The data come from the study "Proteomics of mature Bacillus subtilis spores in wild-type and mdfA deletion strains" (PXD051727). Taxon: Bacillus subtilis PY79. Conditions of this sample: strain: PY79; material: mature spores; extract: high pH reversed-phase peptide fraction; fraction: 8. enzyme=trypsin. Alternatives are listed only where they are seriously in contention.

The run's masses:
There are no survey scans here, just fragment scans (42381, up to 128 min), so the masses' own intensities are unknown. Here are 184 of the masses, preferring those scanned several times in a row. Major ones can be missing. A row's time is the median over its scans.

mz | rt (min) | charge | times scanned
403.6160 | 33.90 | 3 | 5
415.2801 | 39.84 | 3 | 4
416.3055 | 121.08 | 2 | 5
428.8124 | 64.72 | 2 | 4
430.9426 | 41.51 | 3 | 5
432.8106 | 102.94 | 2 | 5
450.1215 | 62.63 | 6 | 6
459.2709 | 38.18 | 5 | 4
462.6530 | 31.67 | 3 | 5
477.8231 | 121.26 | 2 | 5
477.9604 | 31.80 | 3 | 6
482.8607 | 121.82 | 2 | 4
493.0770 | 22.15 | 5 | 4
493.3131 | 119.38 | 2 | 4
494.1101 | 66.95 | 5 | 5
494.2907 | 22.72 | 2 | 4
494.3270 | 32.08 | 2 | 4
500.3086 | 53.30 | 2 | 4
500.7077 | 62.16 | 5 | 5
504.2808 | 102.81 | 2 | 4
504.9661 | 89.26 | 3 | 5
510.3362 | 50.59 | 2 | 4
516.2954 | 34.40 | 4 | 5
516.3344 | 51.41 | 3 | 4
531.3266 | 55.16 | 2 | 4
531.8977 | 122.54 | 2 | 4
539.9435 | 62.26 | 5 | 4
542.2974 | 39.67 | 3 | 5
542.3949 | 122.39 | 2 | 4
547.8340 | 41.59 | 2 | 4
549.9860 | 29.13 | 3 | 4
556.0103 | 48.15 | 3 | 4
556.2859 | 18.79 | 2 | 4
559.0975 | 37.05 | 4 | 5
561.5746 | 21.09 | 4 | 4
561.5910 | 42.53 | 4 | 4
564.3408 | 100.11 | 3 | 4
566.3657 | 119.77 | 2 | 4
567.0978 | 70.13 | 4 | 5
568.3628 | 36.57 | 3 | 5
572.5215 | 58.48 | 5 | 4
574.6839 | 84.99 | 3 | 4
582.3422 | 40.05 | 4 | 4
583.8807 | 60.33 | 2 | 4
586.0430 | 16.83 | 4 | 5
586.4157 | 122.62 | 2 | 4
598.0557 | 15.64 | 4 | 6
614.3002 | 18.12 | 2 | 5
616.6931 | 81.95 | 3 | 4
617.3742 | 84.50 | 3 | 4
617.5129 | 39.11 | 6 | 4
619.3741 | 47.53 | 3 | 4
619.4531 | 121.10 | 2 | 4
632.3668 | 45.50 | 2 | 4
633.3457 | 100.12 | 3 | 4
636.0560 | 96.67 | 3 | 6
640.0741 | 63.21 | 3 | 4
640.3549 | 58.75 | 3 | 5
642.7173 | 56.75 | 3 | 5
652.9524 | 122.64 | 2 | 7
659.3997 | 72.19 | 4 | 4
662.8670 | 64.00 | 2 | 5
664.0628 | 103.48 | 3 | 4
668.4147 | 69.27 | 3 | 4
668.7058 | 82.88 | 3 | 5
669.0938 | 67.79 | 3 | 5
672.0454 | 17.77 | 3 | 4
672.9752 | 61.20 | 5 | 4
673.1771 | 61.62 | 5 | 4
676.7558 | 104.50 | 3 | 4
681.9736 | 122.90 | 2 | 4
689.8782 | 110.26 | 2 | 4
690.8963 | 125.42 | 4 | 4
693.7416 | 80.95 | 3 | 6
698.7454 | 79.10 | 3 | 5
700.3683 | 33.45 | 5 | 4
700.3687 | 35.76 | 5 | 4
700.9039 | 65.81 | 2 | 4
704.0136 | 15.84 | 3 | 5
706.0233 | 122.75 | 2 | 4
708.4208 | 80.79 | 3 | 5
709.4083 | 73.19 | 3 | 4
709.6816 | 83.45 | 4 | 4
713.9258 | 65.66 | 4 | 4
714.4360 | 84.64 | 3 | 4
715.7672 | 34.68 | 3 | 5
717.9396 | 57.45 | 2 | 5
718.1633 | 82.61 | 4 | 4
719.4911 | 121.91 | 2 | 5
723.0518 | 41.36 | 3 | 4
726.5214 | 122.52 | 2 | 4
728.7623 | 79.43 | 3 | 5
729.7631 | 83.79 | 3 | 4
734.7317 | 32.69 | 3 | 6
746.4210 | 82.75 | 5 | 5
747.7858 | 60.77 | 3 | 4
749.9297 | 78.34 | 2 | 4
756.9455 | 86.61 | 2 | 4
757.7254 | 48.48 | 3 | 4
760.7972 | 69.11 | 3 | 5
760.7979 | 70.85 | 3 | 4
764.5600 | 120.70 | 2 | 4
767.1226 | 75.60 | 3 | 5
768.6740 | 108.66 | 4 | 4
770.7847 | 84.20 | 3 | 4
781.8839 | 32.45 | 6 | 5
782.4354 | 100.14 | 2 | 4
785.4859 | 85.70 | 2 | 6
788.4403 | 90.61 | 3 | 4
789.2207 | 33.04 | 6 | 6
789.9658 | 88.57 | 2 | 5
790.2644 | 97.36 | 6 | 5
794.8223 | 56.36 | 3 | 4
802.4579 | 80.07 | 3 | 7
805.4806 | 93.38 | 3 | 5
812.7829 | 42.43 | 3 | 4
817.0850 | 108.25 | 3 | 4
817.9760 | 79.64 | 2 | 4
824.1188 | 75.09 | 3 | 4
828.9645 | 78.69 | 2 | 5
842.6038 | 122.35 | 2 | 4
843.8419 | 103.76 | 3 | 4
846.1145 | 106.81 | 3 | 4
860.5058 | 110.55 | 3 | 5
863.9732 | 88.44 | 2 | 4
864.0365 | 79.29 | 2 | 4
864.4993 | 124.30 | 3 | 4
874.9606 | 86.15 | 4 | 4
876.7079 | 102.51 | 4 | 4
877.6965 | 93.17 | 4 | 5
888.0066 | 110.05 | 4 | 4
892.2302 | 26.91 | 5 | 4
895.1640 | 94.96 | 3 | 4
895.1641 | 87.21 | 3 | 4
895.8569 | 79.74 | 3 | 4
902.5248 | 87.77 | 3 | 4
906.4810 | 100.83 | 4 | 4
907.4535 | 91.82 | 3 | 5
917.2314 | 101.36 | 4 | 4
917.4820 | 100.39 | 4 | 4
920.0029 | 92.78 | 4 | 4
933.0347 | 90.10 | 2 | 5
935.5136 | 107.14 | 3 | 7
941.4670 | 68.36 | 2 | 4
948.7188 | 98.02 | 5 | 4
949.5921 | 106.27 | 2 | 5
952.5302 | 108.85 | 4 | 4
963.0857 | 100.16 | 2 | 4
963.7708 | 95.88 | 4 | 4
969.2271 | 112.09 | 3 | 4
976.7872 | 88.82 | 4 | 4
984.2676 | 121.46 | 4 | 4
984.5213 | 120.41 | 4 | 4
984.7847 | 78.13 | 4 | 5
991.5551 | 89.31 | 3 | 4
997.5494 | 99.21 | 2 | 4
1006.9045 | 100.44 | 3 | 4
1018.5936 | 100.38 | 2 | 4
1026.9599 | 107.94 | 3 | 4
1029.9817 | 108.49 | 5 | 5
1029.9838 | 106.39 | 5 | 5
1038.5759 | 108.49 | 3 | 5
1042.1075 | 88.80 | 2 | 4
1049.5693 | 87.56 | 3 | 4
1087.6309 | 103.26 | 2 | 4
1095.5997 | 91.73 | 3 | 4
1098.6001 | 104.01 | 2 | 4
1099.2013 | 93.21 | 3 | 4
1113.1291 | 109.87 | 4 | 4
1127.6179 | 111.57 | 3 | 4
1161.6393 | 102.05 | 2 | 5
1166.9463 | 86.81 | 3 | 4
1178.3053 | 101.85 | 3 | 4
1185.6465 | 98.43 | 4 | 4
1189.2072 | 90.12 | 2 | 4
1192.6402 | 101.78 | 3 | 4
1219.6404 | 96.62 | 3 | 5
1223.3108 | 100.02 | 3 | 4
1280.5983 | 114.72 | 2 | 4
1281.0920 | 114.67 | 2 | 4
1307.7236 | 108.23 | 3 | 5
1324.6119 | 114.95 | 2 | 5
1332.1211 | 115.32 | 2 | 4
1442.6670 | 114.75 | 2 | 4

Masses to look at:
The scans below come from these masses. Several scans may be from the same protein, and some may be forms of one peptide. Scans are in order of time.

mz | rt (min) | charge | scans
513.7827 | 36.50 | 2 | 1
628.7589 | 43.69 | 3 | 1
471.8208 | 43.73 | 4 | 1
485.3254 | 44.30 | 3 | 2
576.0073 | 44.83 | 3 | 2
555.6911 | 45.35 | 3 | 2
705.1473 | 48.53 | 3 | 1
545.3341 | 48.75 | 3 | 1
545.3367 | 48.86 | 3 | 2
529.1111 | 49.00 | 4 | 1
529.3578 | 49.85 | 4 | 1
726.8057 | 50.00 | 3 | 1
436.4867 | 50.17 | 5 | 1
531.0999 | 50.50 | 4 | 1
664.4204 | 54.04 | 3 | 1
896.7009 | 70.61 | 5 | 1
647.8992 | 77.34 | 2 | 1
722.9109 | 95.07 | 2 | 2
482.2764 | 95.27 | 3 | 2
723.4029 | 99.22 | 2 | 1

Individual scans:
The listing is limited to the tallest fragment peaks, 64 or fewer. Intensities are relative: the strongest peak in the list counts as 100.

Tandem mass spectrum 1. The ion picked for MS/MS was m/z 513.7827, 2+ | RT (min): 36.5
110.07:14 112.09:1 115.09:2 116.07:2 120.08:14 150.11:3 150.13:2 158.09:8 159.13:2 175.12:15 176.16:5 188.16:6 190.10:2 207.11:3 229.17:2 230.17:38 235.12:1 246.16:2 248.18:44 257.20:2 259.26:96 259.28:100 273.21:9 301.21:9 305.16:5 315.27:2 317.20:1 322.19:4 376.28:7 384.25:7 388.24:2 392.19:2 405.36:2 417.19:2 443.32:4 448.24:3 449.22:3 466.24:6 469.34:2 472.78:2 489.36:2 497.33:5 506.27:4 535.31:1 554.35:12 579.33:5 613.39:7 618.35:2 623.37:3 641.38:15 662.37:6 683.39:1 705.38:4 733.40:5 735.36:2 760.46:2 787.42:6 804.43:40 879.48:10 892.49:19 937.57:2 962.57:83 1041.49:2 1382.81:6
Candidates: {"[+229.1629]-AM[+15.9949]LGSFR": "90%"}
Explained peaks: 112.09 (imm R-NH3), 120.08 (imm F), 158.09 (y1-NH3), 175.12 (y1), 230.17 (intact tag), 273.21 (a1), 301.21 (b1), 305.16 (y2-NH3), 322.19 (y2), 384.25 (b2-CH4SO), 392.19 (y3-NH3), 448.24 (b2), 449.22 (y4-NH3), 466.24 (y4), 497.33 (b3-CH4SO), 554.35 (b4-CH4SO), 579.33 (y5), 618.35 (b4), 641.38 (b5-CH4SO), 662.37 (y6-CH4SO), 705.38 (b5)

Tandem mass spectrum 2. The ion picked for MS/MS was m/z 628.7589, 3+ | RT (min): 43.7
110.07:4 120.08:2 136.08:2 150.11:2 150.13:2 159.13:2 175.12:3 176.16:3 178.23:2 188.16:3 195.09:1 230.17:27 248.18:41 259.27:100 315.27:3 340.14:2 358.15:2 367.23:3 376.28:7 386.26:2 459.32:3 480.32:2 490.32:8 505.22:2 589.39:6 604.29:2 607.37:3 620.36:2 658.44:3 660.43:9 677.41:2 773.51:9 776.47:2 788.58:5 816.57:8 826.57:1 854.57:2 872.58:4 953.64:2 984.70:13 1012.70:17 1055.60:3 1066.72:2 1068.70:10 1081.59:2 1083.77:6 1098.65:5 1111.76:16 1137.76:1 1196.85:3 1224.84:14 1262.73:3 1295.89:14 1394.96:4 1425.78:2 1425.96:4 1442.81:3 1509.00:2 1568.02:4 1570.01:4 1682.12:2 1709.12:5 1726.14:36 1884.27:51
Candidates: {"TK[+229.1629]K[+229.1629]PVVLAVNK[+229.1629]": "99%"}
Explained peaks: 230.17 (intact tag), 376.28 (y1), 459.32 (b2), 480.32 (int. PVVLA), 490.32 (y2), 589.39 (y3), 660.43 (y4), 773.51 (y5), 788.58 (a3), 816.57 (b3), 872.58 (y6), 984.70 (a5), 1012.70 (b5), 1068.70 (y8), 1083.77 (a6), 1111.76 (b6), 1196.85 (a7), 1224.84 (b7), 1295.89 (b8), 1394.96 (b9), 1425.96 (y9), 1509.00 (b10), 1884.27 (precursor)

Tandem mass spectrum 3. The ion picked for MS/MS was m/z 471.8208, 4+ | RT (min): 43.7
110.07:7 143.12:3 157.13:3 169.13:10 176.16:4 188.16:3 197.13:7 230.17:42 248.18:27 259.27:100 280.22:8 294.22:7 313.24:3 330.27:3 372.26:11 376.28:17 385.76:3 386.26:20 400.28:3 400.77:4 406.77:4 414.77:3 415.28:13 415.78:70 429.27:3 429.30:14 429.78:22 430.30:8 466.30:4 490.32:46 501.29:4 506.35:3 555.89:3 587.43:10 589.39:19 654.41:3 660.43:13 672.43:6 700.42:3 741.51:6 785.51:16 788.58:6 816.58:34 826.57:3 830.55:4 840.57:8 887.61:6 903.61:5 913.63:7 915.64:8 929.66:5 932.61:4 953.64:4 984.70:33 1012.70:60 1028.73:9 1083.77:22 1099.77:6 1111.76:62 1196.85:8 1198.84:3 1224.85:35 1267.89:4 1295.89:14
The same neutral mass as scan 2, at another charge and at about the same time. Shared peaks include that scan's b5, b6, b7, b8, y1, y2, y3 and y4.
Candidates: {"TK[+229.1629]K[+229.1629]PVVLAVNK[+229.1629]": "99%"}
Explained peaks: 230.17 (intact tag), 376.28 (y1), 400.28 (b3-NH3++), 490.32 (y2), 589.39 (y3), 660.43 (y4), 788.58 (a3), 816.58 (b3), 913.63 (b4), 984.70 (a5), 1012.70 (b5), 1083.77 (a6), 1111.76 (b6), 1196.85 (a7), 1224.85 (b7), 1267.89 (a8), 1295.89 (b8)

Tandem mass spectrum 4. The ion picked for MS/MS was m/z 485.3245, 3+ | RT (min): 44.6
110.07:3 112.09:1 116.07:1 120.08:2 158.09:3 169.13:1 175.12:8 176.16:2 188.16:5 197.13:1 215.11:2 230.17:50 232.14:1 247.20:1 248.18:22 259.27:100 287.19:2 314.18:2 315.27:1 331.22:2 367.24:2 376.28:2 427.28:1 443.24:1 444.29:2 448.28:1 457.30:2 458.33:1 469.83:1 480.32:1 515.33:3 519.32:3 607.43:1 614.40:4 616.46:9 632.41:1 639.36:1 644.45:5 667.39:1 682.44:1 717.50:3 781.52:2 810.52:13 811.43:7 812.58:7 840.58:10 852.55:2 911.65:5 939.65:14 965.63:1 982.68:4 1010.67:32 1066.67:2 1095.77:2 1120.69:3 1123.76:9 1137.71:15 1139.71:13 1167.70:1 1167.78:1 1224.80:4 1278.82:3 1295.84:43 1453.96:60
Candidates: {"[+229.1629]-GK[+229.1629]PVVAIVGR": "99%"}
Explained peaks: 112.09 (imm R-NH3), 158.09 (y1-NH3), 175.12 (y1), 215.11 (y2-NH3), 230.17 (intact tag), 232.14 (y2), 287.19 (b1), 314.18 (y3-NH3), 367.24 (int. PVVA), 444.29 (y4), 480.32 (int. PVVAI), 515.33 (y5), 614.40 (y6), 616.46 (a2), 644.45 (b2), 810.52 (y8), 812.58 (a4), 840.58 (b4), 911.65 (a5), 939.65 (b5), 982.68 (a6), 1010.67 (b6), 1095.77 (a7), 1123.76 (b7), 1167.78 (y9), 1453.96 (precursor)

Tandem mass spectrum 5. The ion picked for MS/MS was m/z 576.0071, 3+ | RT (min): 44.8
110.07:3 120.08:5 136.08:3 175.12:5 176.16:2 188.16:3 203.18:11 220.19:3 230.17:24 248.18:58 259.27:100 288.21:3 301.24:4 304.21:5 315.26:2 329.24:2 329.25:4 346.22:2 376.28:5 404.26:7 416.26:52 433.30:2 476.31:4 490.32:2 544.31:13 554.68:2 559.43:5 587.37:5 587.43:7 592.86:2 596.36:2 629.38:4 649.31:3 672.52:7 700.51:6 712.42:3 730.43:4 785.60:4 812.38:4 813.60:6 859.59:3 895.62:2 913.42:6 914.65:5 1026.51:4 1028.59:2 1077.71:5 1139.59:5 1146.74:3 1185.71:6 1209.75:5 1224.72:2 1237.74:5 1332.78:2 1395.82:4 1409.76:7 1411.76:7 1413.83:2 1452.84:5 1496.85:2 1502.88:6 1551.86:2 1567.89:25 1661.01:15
Candidates: {"[+229.1629]-K[+229.1629]ILTYC[+57.0215]TGGVR": "99%"}
Explained peaks: 136.08 (imm Y), 175.12 (y1), 230.17 (intact tag), 559.43 (a1), 587.43 (b1), 649.31 (y6), 672.52 (a2), 700.51 (b2), 785.60 (a3), 812.38 (y7), 813.60 (b3), 913.42 (y8), 914.65 (b4), 1026.51 (y9), 1077.71 (b5), 1139.59 (y10), 1209.75 (a6), 1237.74 (b6), 1395.82 (b8), 1452.84 (b9)

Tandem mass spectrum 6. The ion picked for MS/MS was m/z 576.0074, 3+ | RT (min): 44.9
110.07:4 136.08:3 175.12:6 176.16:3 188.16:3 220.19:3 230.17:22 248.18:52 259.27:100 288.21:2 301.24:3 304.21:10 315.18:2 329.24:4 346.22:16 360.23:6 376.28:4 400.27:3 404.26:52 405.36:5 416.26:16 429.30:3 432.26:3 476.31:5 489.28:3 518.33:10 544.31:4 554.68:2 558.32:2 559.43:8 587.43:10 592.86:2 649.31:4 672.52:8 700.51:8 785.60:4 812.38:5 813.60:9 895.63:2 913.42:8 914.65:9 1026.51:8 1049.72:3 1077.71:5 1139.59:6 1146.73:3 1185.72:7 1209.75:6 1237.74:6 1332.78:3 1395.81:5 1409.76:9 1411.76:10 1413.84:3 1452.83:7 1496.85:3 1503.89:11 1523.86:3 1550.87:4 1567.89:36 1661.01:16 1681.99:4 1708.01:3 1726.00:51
The same precursor as scan 5 and at about the same time. Shared peaks include scan 5's b8, b9, y1, y6, y7, y8, y9 and y10.
Candidates: {"[+229.1629]-K[+229.1629]ILTYC[+57.0215]TGGVR": "99%"}
Explained peaks: 136.08 (imm Y), 175.12 (y1), 230.17 (intact tag), 489.28 (y5), 559.43 (a1), 587.43 (b1), 649.31 (y6), 672.52 (a2), 700.51 (b2), 785.60 (a3), 812.38 (y7), 813.60 (b3), 913.42 (y8), 914.65 (b4), 1026.51 (y9), 1049.72 (a5), 1077.71 (b5), 1139.59 (y10), 1209.75 (a6), 1237.74 (b6), 1395.81 (b8), 1452.83 (b9)

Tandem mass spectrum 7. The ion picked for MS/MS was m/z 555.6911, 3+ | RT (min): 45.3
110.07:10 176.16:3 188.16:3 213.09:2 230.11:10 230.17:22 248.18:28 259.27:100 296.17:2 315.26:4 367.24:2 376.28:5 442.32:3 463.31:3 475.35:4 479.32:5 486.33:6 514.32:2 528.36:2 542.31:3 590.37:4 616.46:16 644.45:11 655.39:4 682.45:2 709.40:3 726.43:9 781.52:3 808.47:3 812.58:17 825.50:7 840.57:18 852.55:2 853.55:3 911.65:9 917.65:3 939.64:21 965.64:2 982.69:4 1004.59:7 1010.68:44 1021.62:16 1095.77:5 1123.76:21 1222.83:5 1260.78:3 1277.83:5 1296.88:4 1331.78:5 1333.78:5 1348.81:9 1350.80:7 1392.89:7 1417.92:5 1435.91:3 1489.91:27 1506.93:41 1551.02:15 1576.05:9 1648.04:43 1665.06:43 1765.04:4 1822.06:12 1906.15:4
Against scan 4, this peptide measures about 211.10 Da heavier. Recurring here: that scan's b2, b4, b5, b6 and b7. Shifted by that mass: scan 4's y4 to 655.39 (y6 here), y5 to 726.43 (y7 here), y6 to 825.50 (y8 here), y8 to 1021.62 (y10 here).
Candidates: {"[+229.1629]-GK[+229.1629]PVVAIVGRPN": "99%"}
Explained peaks: 213.09 (y2-NH3), 230.11 (y2), 230.17 (intact tag), 367.24 (int. PVVA), 542.31 (y5), 616.46 (a2), 644.45 (b2), 655.39 (y6), 709.40 (y7-NH3), 726.43 (y7), 808.47 (y8-NH3), 812.58 (a4), 825.50 (y8), 840.57 (b4), 911.65 (a5), 939.64 (b5), 982.69 (a6), 1004.59 (y10-NH3), 1010.68 (b6), 1021.62 (y10), 1095.77 (a7), 1123.76 (b7), 1222.83 (b8), 1665.06 (precursor)

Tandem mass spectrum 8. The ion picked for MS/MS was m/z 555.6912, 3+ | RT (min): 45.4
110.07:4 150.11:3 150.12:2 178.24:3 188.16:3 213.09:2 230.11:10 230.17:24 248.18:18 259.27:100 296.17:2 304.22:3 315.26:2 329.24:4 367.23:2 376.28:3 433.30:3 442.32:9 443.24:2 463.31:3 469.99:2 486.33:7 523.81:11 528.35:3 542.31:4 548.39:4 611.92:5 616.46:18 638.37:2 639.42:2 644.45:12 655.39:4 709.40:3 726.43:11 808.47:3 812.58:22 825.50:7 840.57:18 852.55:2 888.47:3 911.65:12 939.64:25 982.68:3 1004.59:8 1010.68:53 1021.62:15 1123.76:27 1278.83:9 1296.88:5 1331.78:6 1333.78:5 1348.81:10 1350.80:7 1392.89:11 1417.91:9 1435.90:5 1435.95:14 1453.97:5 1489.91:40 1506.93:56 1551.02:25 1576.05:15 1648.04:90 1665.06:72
Same precursor as scan 7 and at about the same time. Recurring here: that scan's b6, b7, y2, y5, y6, y7, y8 and y10.
Candidates: {"[+229.1629]-GK[+229.1629]PVVAIVGRPN": "99%"}
Explained peaks: 213.09 (y2-NH3), 230.11 (y2), 230.17 (intact tag), 367.23 (int. PVVA), 443.24 (y4), 542.31 (y5), 611.92 (b8++), 616.46 (a2), 638.37 (y6-NH3), 644.45 (b2), 655.39 (y6), 709.40 (y7-NH3), 726.43 (y7), 808.47 (y8-NH3), 812.58 (a4), 825.50 (y8), 840.57 (b4), 911.65 (a5), 939.64 (b5), 982.68 (a6), 1004.59 (y10-NH3), 1010.68 (b6), 1021.62 (y10), 1123.76 (b7), 1435.95 (b10), 1665.06 (precursor)

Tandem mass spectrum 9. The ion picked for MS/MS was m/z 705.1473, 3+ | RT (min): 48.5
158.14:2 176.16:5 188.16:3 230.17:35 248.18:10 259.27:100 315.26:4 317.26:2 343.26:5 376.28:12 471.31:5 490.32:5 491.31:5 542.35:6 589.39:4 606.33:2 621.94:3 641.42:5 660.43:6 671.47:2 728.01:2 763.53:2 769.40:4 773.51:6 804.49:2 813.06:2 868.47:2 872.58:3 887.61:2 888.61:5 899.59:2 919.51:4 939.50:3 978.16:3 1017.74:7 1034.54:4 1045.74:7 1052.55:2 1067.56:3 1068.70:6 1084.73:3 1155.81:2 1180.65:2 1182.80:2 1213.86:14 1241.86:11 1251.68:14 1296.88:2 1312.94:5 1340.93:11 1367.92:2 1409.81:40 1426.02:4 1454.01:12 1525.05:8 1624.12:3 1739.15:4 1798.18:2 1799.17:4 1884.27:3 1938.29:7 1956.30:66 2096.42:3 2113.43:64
Relative to scan 2, the neutral mass is about 229.17 Da heavier. The peaks in common include scan 2's y1, y2, y3, y4, y5, y6 and y8. Shifted by that mass: scan 2's b3 to 1045.74, b5 to 1241.86, b6 to 1340.93, b7 to 1454.01, b8 to 1525.05.
Candidates: {"[+229.1629]-TK[+229.1629]K[+229.1629]PVVLAVNK[+229.1629]": "99%"}
Explained peaks: 230.17 (intact tag), 376.28 (y1), 490.32 (y2), 589.39 (y3), 660.43 (y4), 773.51 (y5), 872.58 (y6), 1017.74 (a3), 1045.74 (b3), 1068.70 (y8), 1213.86 (a5), 1241.86 (b5), 1312.94 (a6), 1340.93 (b6), 1426.02 (a7), 1454.01 (b7), 1525.05 (b8), 1624.12 (b9), 2113.43 (precursor)

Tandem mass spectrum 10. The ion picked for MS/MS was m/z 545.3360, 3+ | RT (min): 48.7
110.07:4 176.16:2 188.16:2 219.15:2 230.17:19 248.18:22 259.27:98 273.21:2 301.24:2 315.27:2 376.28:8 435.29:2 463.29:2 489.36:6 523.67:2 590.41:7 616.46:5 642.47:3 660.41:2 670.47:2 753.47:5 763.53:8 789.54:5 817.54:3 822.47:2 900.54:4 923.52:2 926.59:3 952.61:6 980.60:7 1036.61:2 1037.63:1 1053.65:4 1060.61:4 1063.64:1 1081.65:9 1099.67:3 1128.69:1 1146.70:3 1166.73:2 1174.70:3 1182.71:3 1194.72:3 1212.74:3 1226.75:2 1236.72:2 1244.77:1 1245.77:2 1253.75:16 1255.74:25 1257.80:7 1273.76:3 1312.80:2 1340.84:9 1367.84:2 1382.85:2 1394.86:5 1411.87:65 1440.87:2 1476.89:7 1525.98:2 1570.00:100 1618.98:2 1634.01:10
Candidates: {"[+229.1629]-M[+15.9949]K[+229.1629]FYTIK[+229.1629]": "90%"}
Explained peaks: 230.17 (intact tag), 376.28 (y1), 489.36 (y2), 590.41 (y3), 670.47 (b2-CH4SO), 753.47 (y4), 817.54 (b3-CH4SO), 900.54 (y5), 980.60 (b4-CH4SO), 1081.65 (b5-CH4SO), 1257.80 (y6), 1634.01 (precursor)

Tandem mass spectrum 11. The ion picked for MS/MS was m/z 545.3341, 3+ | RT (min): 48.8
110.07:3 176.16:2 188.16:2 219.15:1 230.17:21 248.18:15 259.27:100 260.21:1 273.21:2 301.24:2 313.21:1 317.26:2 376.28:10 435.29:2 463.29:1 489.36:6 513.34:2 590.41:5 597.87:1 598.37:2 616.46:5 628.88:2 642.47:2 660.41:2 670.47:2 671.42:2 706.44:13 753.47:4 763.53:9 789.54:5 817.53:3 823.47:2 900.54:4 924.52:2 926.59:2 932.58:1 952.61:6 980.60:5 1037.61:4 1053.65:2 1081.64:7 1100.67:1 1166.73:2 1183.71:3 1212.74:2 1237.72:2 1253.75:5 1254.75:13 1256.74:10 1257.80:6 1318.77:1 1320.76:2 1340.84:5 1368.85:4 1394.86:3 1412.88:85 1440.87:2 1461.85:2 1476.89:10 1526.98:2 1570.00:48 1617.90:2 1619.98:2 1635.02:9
The same precursor as scan 10 and at about the same time. Recurring here: scan 10's y1, y2, y3, y4, y5 and y6.
Candidates: {"[+229.1629]-M[+15.9949]K[+229.1629]FYTIK[+229.1629]": "90%"}
Explained peaks: 230.17 (intact tag), 376.28 (y1), 489.36 (y2), 590.41 (y3), 670.47 (b2-CH4SO), 753.47 (y4), 817.53 (b3-CH4SO), 900.54 (y5), 980.60 (b4-CH4SO), 1081.64 (b5-CH4SO), 1257.80 (y6)

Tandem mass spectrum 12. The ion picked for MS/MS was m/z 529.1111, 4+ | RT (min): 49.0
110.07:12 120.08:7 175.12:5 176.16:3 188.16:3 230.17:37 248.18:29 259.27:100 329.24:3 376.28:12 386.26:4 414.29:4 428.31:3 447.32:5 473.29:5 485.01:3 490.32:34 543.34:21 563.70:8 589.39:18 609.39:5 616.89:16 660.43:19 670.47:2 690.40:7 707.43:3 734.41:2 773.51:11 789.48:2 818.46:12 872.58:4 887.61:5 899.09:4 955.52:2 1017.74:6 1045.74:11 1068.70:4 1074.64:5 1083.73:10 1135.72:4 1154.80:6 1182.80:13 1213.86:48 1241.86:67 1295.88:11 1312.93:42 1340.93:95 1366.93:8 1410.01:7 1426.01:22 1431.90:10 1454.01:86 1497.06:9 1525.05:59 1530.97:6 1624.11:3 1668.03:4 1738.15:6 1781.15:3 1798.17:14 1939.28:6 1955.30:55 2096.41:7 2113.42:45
Same neutral mass as scan 9, at another charge and at about the same time. Recurring here: that scan's b9, y1, y2, y3, y4, y5, y6 and y8.
Candidates: {"[+229.1629]-TK[+229.1629]K[+229.1629]PVVLAVNK[+229.1629]": "99%"}
Explained peaks: 230.17 (intact tag), 376.28 (y1), 473.29 (y2-NH3), 490.32 (y2), 589.39 (y3), 660.43 (y4), 670.47 (b2-H2O), 773.51 (y5), 872.58 (y6), 1017.74 (a3), 1045.74 (b3), 1068.70 (y8), 1213.86 (a5), 1241.86 (b5), 1312.93 (a6), 1340.93 (b6), 1426.01 (a7), 1454.01 (b7), 1497.06 (a8), 1525.05 (b8), 1624.11 (b9), 1738.15 (b10), 2113.42 (precursor)

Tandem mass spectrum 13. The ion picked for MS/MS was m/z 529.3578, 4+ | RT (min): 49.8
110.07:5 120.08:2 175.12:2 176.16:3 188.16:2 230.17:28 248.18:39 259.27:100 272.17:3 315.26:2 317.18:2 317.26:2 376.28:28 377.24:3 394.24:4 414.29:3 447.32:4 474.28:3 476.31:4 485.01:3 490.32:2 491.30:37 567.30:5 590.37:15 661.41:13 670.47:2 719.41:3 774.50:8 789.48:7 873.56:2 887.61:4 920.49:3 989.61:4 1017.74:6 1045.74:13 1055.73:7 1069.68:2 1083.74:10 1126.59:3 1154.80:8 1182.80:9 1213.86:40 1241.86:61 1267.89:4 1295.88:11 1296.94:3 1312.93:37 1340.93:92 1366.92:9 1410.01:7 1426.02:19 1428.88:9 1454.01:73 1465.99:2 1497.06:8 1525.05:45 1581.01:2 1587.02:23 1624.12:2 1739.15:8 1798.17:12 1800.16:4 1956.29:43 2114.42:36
Compared with scan 9, this peptide measures about 0.98 Da heavier. Shared peaks include scan 9's b3, b5, b6, b7, b8, b9 and y1. Shifted by that mass: that scan's y2 to 491.30, y3 to 590.37, y4 to 661.41, y5 to 774.50, y6 to 873.56.
Candidates: {"[+229.1629]-TK[+229.1629]K[+229.1629]PVVLAVN[+0.9840]K[+229.1629]": "99%"}
Explained peaks: 230.17 (intact tag), 376.28 (y1), 474.28 (y2-NH3), 491.30 (y2), 590.37 (y3), 661.41 (y4), 670.47 (b2-H2O), 774.50 (y5), 873.56 (y6), 1017.74 (a3), 1045.74 (b3), 1069.68 (y8), 1213.86 (a5), 1241.86 (b5), 1312.93 (a6), 1340.93 (b6), 1426.02 (a7), 1454.01 (b7), 1497.06 (a8), 1525.05 (b8), 1624.12 (b9), 1739.15 (b10), 2114.42 (precursor)

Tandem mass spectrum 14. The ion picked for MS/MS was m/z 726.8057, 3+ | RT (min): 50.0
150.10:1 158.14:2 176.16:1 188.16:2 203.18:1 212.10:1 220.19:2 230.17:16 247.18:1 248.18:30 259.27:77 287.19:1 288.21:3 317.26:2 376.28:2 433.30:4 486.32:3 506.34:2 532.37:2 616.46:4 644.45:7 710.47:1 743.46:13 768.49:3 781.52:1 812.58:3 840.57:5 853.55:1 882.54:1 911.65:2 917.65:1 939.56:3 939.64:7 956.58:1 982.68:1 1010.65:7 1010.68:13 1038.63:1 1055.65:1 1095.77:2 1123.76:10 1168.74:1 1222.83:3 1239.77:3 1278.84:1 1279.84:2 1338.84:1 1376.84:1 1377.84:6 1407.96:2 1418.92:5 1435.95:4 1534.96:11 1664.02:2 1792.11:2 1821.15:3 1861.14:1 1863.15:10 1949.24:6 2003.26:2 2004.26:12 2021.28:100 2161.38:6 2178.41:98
Relative to scan 8, the neutral mass is about 513.34 Da heavier. The peaks in common include scan 8's b2, b4, b5, b6, b7 and b10. Moved by the same mass: that scan's y2 to 743.46 (y5 here), y4 to 956.58 (y7 here), y5 to 1055.65 (y8 here), y6 to 1168.74 (y9 here), y7 to 1239.77 (y10 here).
Candidates: {"[+229.1629]-GK[+229.1629]PVVAIVGRPNVGK[+229.1629]": "99%"}
Explained peaks: 230.17 (intact tag), 287.19 (b1), 376.28 (y1), 433.30 (y2), 532.37 (y3), 616.46 (a2), 644.45 (b2), 743.46 (y5), 812.58 (a4), 840.57 (b4), 882.54 (y6-NH3), 911.65 (a5), 939.56 (y7-NH3), 939.64 (b5), 956.58 (y7), 982.68 (a6), 1010.68 (b6), 1038.63 (y8-NH3), 1055.65 (y8), 1095.77 (a7), 1123.76 (b7), 1168.74 (y9), 1222.83 (b8), 1239.77 (y10), 1338.84 (y11), 1407.96 (a10), 1418.92 (b10-NH3), 1435.95 (b10), 1534.96 (y13), 2178.41 (precursor)

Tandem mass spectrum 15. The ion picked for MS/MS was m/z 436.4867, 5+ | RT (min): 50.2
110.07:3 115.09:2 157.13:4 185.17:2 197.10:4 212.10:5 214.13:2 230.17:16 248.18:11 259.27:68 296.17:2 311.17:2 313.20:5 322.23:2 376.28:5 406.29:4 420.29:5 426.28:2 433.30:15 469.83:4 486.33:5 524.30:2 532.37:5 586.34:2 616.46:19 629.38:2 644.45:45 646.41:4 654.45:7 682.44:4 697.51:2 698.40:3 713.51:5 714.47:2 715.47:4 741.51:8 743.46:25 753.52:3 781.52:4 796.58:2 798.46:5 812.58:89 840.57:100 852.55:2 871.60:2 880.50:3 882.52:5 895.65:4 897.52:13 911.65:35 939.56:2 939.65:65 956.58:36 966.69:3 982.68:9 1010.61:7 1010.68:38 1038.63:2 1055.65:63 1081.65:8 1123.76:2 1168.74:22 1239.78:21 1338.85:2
Same neutral mass as scan 14, at another charge and at about the same time. The peaks in common include that scan's y2, y3, y5, y7, y8, y9, y10 and y11.
Candidates: {"[+229.1629]-GK[+229.1629]PVVAIVGRPNVGK[+229.1629]": "99%"}
Explained peaks: 212.10 (int. PN), 214.13 (int. GR), 230.17 (intact tag), 311.17 (int. PNV), 313.20 (int. VGR), 376.28 (y1), 426.28 (int. IVGR), 433.30 (y2), 532.37 (y3), 616.46 (a2), 629.38 (y4-NH3), 644.45 (b2), 646.41 (y4), 713.51 (a3), 741.51 (b3), 743.46 (y5), 812.58 (a4), 840.57 (b4), 911.65 (a5), 939.56 (y7-NH3), 939.65 (b5), 956.58 (y7), 982.68 (a6), 1010.68 (b6), 1038.63 (y8-NH3), 1055.65 (y8), 1123.76 (b7), 1168.74 (y9), 1239.78 (y10), 1338.85 (y11)

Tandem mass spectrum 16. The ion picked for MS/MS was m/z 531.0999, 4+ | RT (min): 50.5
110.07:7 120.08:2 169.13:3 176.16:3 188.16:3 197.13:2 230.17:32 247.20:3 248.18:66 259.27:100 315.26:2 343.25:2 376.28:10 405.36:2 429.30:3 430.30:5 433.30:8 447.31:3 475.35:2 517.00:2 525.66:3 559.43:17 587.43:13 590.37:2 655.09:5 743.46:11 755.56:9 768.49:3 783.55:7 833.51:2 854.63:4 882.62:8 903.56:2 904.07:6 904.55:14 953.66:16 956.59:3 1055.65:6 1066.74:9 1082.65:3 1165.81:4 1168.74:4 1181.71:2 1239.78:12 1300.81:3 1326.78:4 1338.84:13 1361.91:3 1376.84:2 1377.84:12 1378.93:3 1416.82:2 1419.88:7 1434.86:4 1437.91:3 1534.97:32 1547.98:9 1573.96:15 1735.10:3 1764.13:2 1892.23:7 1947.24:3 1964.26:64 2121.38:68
Relative to scan 14, the neutral mass is about 57.02 Da lighter. Shared peaks include scan 14's y2, y5, y7, y8, y9, y10, y11 and y13. Moved by the same mass: that scan's b2 to 587.43 (b1 here), b4 to 783.55 (b3 here), b5 to 882.62 (b4 here), b6 to 953.66 (b5 here), b7 to 1066.74 (b6 here).
Candidates: {"[+229.1629]-K[+229.1629]PVVAIVGRPNVGK[+229.1629]": "99%"}
Explained peaks: 230.17 (intact tag), 376.28 (y1), 433.30 (y2), 559.43 (a1), 587.43 (b1), 743.46 (y5), 755.56 (a3), 783.55 (b3), 854.63 (a4), 882.62 (b4), 953.66 (b5), 956.59 (y7), 1055.65 (y8), 1066.74 (b6), 1165.81 (b7), 1168.74 (y9), 1239.78 (y10), 1338.84 (y11), 1361.91 (b9-NH3), 1378.93 (b9), 1437.91 (y12), 1534.97 (y13), 2121.38 (precursor)

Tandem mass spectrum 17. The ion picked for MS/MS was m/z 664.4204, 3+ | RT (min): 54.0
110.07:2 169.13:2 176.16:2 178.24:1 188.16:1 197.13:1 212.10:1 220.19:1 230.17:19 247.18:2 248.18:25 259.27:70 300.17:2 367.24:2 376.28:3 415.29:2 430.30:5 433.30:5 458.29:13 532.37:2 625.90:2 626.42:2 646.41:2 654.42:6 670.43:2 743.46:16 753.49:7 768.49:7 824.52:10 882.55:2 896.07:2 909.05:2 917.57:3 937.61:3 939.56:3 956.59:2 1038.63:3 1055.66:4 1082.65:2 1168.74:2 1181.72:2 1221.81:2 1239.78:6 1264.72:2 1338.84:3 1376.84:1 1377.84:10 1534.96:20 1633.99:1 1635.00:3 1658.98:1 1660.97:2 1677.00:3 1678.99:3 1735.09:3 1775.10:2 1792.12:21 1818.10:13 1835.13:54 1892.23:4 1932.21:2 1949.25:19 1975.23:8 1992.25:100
Compared with scan 14, this peptide measures about 187.16 Da lighter. Shared peaks include that scan's y3, y5, y7, y8, y9, y10, y11 and y13.
Candidates: {"[+42.0106]-GK[+229.1629]PVVAIVGRPNVGK[+229.1629]": "90%"}
Explained peaks: 230.17 (intact tag), 376.28 (y1), 415.29 (y2-H2O), 433.30 (y2), 532.37 (y3), 646.41 (y4), 743.46 (y5), 882.55 (y6-NH3), 939.56 (y7-NH3), 956.59 (y7), 1038.63 (y8-NH3), 1055.66 (y8), 1168.74 (y9), 1239.78 (y10), 1338.84 (y11), 1534.96 (y13), 1892.23 (y14)

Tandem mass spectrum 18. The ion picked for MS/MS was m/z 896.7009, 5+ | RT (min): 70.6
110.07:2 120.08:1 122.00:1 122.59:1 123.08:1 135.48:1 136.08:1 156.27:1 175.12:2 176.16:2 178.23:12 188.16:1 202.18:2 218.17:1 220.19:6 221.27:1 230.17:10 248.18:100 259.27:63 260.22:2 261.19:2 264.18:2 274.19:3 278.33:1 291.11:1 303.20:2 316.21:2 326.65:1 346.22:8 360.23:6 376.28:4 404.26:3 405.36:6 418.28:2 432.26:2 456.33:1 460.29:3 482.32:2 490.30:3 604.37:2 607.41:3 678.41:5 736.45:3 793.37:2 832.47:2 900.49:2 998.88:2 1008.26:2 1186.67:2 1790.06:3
Candidates: not identified

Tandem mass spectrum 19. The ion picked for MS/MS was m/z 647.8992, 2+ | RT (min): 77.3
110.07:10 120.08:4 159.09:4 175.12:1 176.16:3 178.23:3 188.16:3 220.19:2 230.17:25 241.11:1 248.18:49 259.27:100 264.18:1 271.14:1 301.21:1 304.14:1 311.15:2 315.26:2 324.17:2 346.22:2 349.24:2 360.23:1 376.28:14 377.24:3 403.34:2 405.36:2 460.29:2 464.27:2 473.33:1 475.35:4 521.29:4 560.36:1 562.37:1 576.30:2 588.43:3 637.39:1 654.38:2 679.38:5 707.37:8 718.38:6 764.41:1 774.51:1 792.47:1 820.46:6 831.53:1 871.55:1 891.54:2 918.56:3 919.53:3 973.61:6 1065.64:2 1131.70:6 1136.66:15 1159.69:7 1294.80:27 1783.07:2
Candidates: {"[+229.1629]-FSGWLVK[+229.1629]": "99%"}
Explained peaks: 120.08 (imm F), 159.09 (imm W), 230.17 (intact tag), 349.24 (a1), 376.28 (y1), 377.24 (b1), 464.27 (b2), 475.35 (y2), 521.29 (b3), 588.43 (y3), 679.38 (a4), 707.37 (b4), 774.51 (y4), 792.47 (a5), 820.46 (b5), 831.53 (y5), 891.54 (a6), 918.56 (y6), 919.53 (b6), 1294.80 (precursor)

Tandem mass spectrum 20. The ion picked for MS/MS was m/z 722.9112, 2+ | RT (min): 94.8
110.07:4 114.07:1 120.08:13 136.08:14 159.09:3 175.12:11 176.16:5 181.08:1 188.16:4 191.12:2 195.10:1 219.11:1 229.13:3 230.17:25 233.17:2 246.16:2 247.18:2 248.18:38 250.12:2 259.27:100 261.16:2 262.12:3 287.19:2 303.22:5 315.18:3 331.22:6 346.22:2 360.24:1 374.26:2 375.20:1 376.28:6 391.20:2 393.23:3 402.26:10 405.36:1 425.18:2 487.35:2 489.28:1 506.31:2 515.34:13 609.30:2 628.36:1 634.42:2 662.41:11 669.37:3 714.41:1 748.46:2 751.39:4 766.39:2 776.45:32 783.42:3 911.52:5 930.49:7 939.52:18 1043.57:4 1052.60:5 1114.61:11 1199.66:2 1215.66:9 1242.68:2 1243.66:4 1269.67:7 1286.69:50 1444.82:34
Candidates: {"[+229.1629]-TALFNYLFAR": "99%"}
Explained peaks: 120.08 (imm F), 136.08 (imm Y), 175.12 (y1), 229.13 (y2-NH3), 230.17 (intact tag), 246.16 (y2), 303.22 (a1), 331.22 (b1), 374.26 (a2), 375.20 (int. LFN), 391.20 (int. NYL), 393.23 (y3), 402.26 (b2), 425.18 (int. FNY), 487.35 (a3), 489.28 (y4-NH3), 506.31 (y4), 515.34 (b3), 634.42 (a4), 662.41 (b4), 669.37 (y5), 748.46 (a5), 766.39 (y6-NH3), 776.45 (b5), 783.42 (y6), 911.52 (a6), 930.49 (y7), 939.52 (b6), 1043.57 (y8), 1052.60 (b7), 1114.61 (y9), 1199.66 (b8), 1444.82 (precursor)

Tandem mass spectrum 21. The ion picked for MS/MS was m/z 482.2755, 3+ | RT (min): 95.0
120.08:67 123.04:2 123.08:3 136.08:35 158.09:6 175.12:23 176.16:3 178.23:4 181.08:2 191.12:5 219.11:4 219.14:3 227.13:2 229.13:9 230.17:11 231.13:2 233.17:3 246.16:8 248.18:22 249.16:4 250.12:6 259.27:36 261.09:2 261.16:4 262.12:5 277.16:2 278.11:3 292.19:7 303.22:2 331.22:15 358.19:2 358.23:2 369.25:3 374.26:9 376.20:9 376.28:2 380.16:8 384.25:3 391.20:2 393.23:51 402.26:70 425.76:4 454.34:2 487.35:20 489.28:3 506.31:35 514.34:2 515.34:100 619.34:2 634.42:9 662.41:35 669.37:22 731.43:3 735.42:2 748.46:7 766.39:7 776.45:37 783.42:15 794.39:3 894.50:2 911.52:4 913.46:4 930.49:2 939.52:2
Same neutral mass as scan 20, at another charge and at about the same time. Recurring here: scan 20's b6, y1, y2, y3, y4, y5, y6 and y7.
Candidates: {"[+229.1629]-TALFNYLFAR": "99%"}
Explained peaks: 120.08 (imm F), 136.08 (imm Y), 158.09 (y1-NH3), 175.12 (y1), 191.12 (int. FA-CO), 219.11 (int. FA), 229.13 (y2-NH3), 230.17 (intact tag), 233.17 (int. LF-CO), 246.16 (y2), 249.16 (int. YL-CO), 250.12 (int. NY-CO), 261.16 (int. LF), 262.12 (int. FN), 277.16 (int. YL), 278.11 (int. NY), 303.22 (a1), 331.22 (b1), 374.26 (a2), 376.20 (y3-NH3), 384.25 (b2-H2O), 391.20 (int. NYL), 393.23 (y3), 402.26 (b2), 487.35 (a3), 489.28 (y4-NH3), 506.31 (y4), 515.34 (b3), 634.42 (a4), 662.41 (b4), 669.37 (y5), 748.46 (a5), 766.39 (y6-NH3), 776.45 (b5), 783.42 (y6), 911.52 (a6), 913.46 (y7-NH3), 930.49 (y7), 939.52 (b6)

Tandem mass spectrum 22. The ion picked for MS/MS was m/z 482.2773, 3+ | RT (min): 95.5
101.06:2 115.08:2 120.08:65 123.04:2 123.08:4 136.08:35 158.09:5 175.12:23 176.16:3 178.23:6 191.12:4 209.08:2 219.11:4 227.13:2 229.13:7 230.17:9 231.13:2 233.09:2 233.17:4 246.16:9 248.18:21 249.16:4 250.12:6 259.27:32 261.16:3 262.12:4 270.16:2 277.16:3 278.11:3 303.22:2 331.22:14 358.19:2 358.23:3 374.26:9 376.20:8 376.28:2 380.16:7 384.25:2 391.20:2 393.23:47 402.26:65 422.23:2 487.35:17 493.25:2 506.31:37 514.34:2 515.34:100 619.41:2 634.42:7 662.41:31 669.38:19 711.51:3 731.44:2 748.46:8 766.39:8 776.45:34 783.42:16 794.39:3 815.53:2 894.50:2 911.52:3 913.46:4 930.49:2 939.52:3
The same neutral mass as scan 20, at another charge. The peaks in common include that scan's b6, y1, y2, y3, y4, y5, y6 and y7.
Candidates: {"[+229.1629]-TALFNYLFAR": "99%"}
Explained peaks: 120.08 (imm F), 136.08 (imm Y), 158.09 (y1-NH3), 175.12 (y1), 191.12 (int. FA-CO), 219.11 (int. FA), 229.13 (y2-NH3), 230.17 (intact tag), 233.17 (int. LF-CO), 246.16 (y2), 249.16 (int. YL-CO), 250.12 (int. NY-CO), 261.16 (int. LF), 262.12 (int. FN), 277.16 (int. YL), 278.11 (int. NY), 303.22 (a1), 331.22 (b1), 374.26 (a2), 376.20 (y3-NH3), 384.25 (b2-H2O), 391.20 (int. NYL), 393.23 (y3), 402.26 (b2), 487.35 (a3), 506.31 (y4), 515.34 (b3), 634.42 (a4), 662.41 (b4), 669.38 (y5), 748.46 (a5), 766.39 (y6-NH3), 776.45 (b5), 783.42 (y6), 911.52 (a6), 913.46 (y7-NH3), 930.49 (y7), 939.52 (b6)

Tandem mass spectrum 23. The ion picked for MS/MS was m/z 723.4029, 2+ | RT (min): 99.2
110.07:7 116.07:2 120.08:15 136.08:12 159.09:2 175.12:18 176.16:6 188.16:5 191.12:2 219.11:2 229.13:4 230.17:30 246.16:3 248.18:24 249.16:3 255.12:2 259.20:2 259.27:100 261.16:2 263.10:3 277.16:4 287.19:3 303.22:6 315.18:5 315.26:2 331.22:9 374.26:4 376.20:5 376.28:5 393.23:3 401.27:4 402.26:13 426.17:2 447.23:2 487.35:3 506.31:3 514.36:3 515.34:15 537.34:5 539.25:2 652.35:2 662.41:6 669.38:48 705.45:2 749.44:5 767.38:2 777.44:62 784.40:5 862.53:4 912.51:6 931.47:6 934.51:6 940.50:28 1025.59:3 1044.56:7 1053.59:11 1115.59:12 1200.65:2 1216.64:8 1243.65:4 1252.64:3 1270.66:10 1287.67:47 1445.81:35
Compared with scan 22, this peptide measures about 0.98 Da heavier. Recurring here: scan 22's b2, b3, b4, y1, y2, y3, y4 and y5. Shifted by that mass: scan 22's b5 to 777.44, b6 to 940.50, y6 to 784.40, y7 to 931.47.
Candidates: {"[+229.1629]-TALFN[+0.9840]YLFAR": "99%"}
Explained peaks: 120.08 (imm F), 136.08 (imm Y), 175.12 (y1), 191.12 (int. FA-CO), 219.11 (int. FA), 229.13 (y2-NH3), 230.17 (intact tag), 246.16 (y2), 249.16 (int. YL-CO), 261.16 (int. LF), 263.10 (int. FN[+0.9840]), 277.16 (int. YL), 303.22 (a1), 331.22 (b1), 374.26 (a2), 376.20 (y3-NH3), 393.23 (y3), 402.26 (b2), 426.17 (int. FN[+0.9840]Y), 447.23 (int. ALFN[+0.9840]), 487.35 (a3), 506.31 (y4), 515.34 (b3), 539.25 (int. LFN[+0.9840]Y), 652.35 (y5-NH3), 662.41 (b4), 669.38 (y5), 749.44 (a5), 767.38 (y6-NH3), 777.44 (b5), 784.40 (y6), 912.51 (a6), 931.47 (y7), 940.50 (b6), 1025.59 (a7), 1044.56 (y8), 1053.59 (b7), 1115.59 (y9), 1200.65 (b8), 1445.81 (precursor)

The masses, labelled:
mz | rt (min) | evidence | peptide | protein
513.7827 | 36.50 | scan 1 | [+229.1629]-AM[+15.9949]LGSFR | spoVM
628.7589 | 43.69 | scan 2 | TK[+229.1629]K[+229.1629]PVVLAVNK[+229.1629] | der
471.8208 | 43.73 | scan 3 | TK[+229.1629]K[+229.1629]PVVLAVNK[+229.1629] | der
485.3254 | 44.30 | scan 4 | [+229.1629]-GK[+229.1629]PVVAIVGR | der
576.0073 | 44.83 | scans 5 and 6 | [+229.1629]-K[+229.1629]ILTYC[+57.0215]TGGVR | trhO
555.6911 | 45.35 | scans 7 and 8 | [+229.1629]-GK[+229.1629]PVVAIVGRPN | der
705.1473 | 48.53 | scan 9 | [+229.1629]-TK[+229.1629]K[+229.1629]PVVLAVNK[+229.1629] | der
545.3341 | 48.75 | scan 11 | [+229.1629]-M[+15.9949]K[+229.1629]FYTIK[+229.1629] | spoVM
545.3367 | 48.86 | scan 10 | [+229.1629]-M[+15.9949]K[+229.1629]FYTIK[+229.1629] | spoVM
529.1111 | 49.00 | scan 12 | [+229.1629]-TK[+229.1629]K[+229.1629]PVVLAVNK[+229.1629] | der
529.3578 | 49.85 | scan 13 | [+229.1629]-TK[+229.1629]K[+229.1629]PVVLAVN[+0.9840]K[+229.1629] | der
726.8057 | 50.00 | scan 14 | [+229.1629]-GK[+229.1629]PVVAIVGRPNVGK[+229.1629] | der
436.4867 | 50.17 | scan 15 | [+229.1629]-GK[+229.1629]PVVAIVGRPNVGK[+229.1629] | der
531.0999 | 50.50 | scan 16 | [+229.1629]-K[+229.1629]PVVAIVGRPNVGK[+229.1629] | der
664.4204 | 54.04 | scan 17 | [+42.0106]-GK[+229.1629]PVVAIVGRPNVGK[+229.1629] | der
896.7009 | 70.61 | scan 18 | unknown | -
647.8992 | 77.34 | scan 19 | [+229.1629]-FSGWLVK[+229.1629] | trhO
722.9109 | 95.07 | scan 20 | [+229.1629]-TALFNYLFAR | gltX
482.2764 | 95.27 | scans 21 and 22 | [+229.1629]-TALFNYLFAR | gltX
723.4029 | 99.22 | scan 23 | [+229.1629]-TALFN[+0.9840]YLFAR | gltX

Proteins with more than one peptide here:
- Scans 1, 10 and 11: 2 peptides of Stage V sporulation protein M (spoVM, P37817). These scans cover residues 1-7 and 18-24 of its 26 residues.
- Scans 2, 3, 4, 7, 8, 9, 12, 13, 14, 15, 16 and 17: 5 peptides of GTPase Der (der, P50743). These scans cover residues 2-16 and 110-120 of its 436 residues.
- Scans 5, 6 and 19: 2 peptides of tRNA uridine(34) hydroxylase (trhO, O31457). These scans cover residues 174-184 and 188-194 of its 322 residues.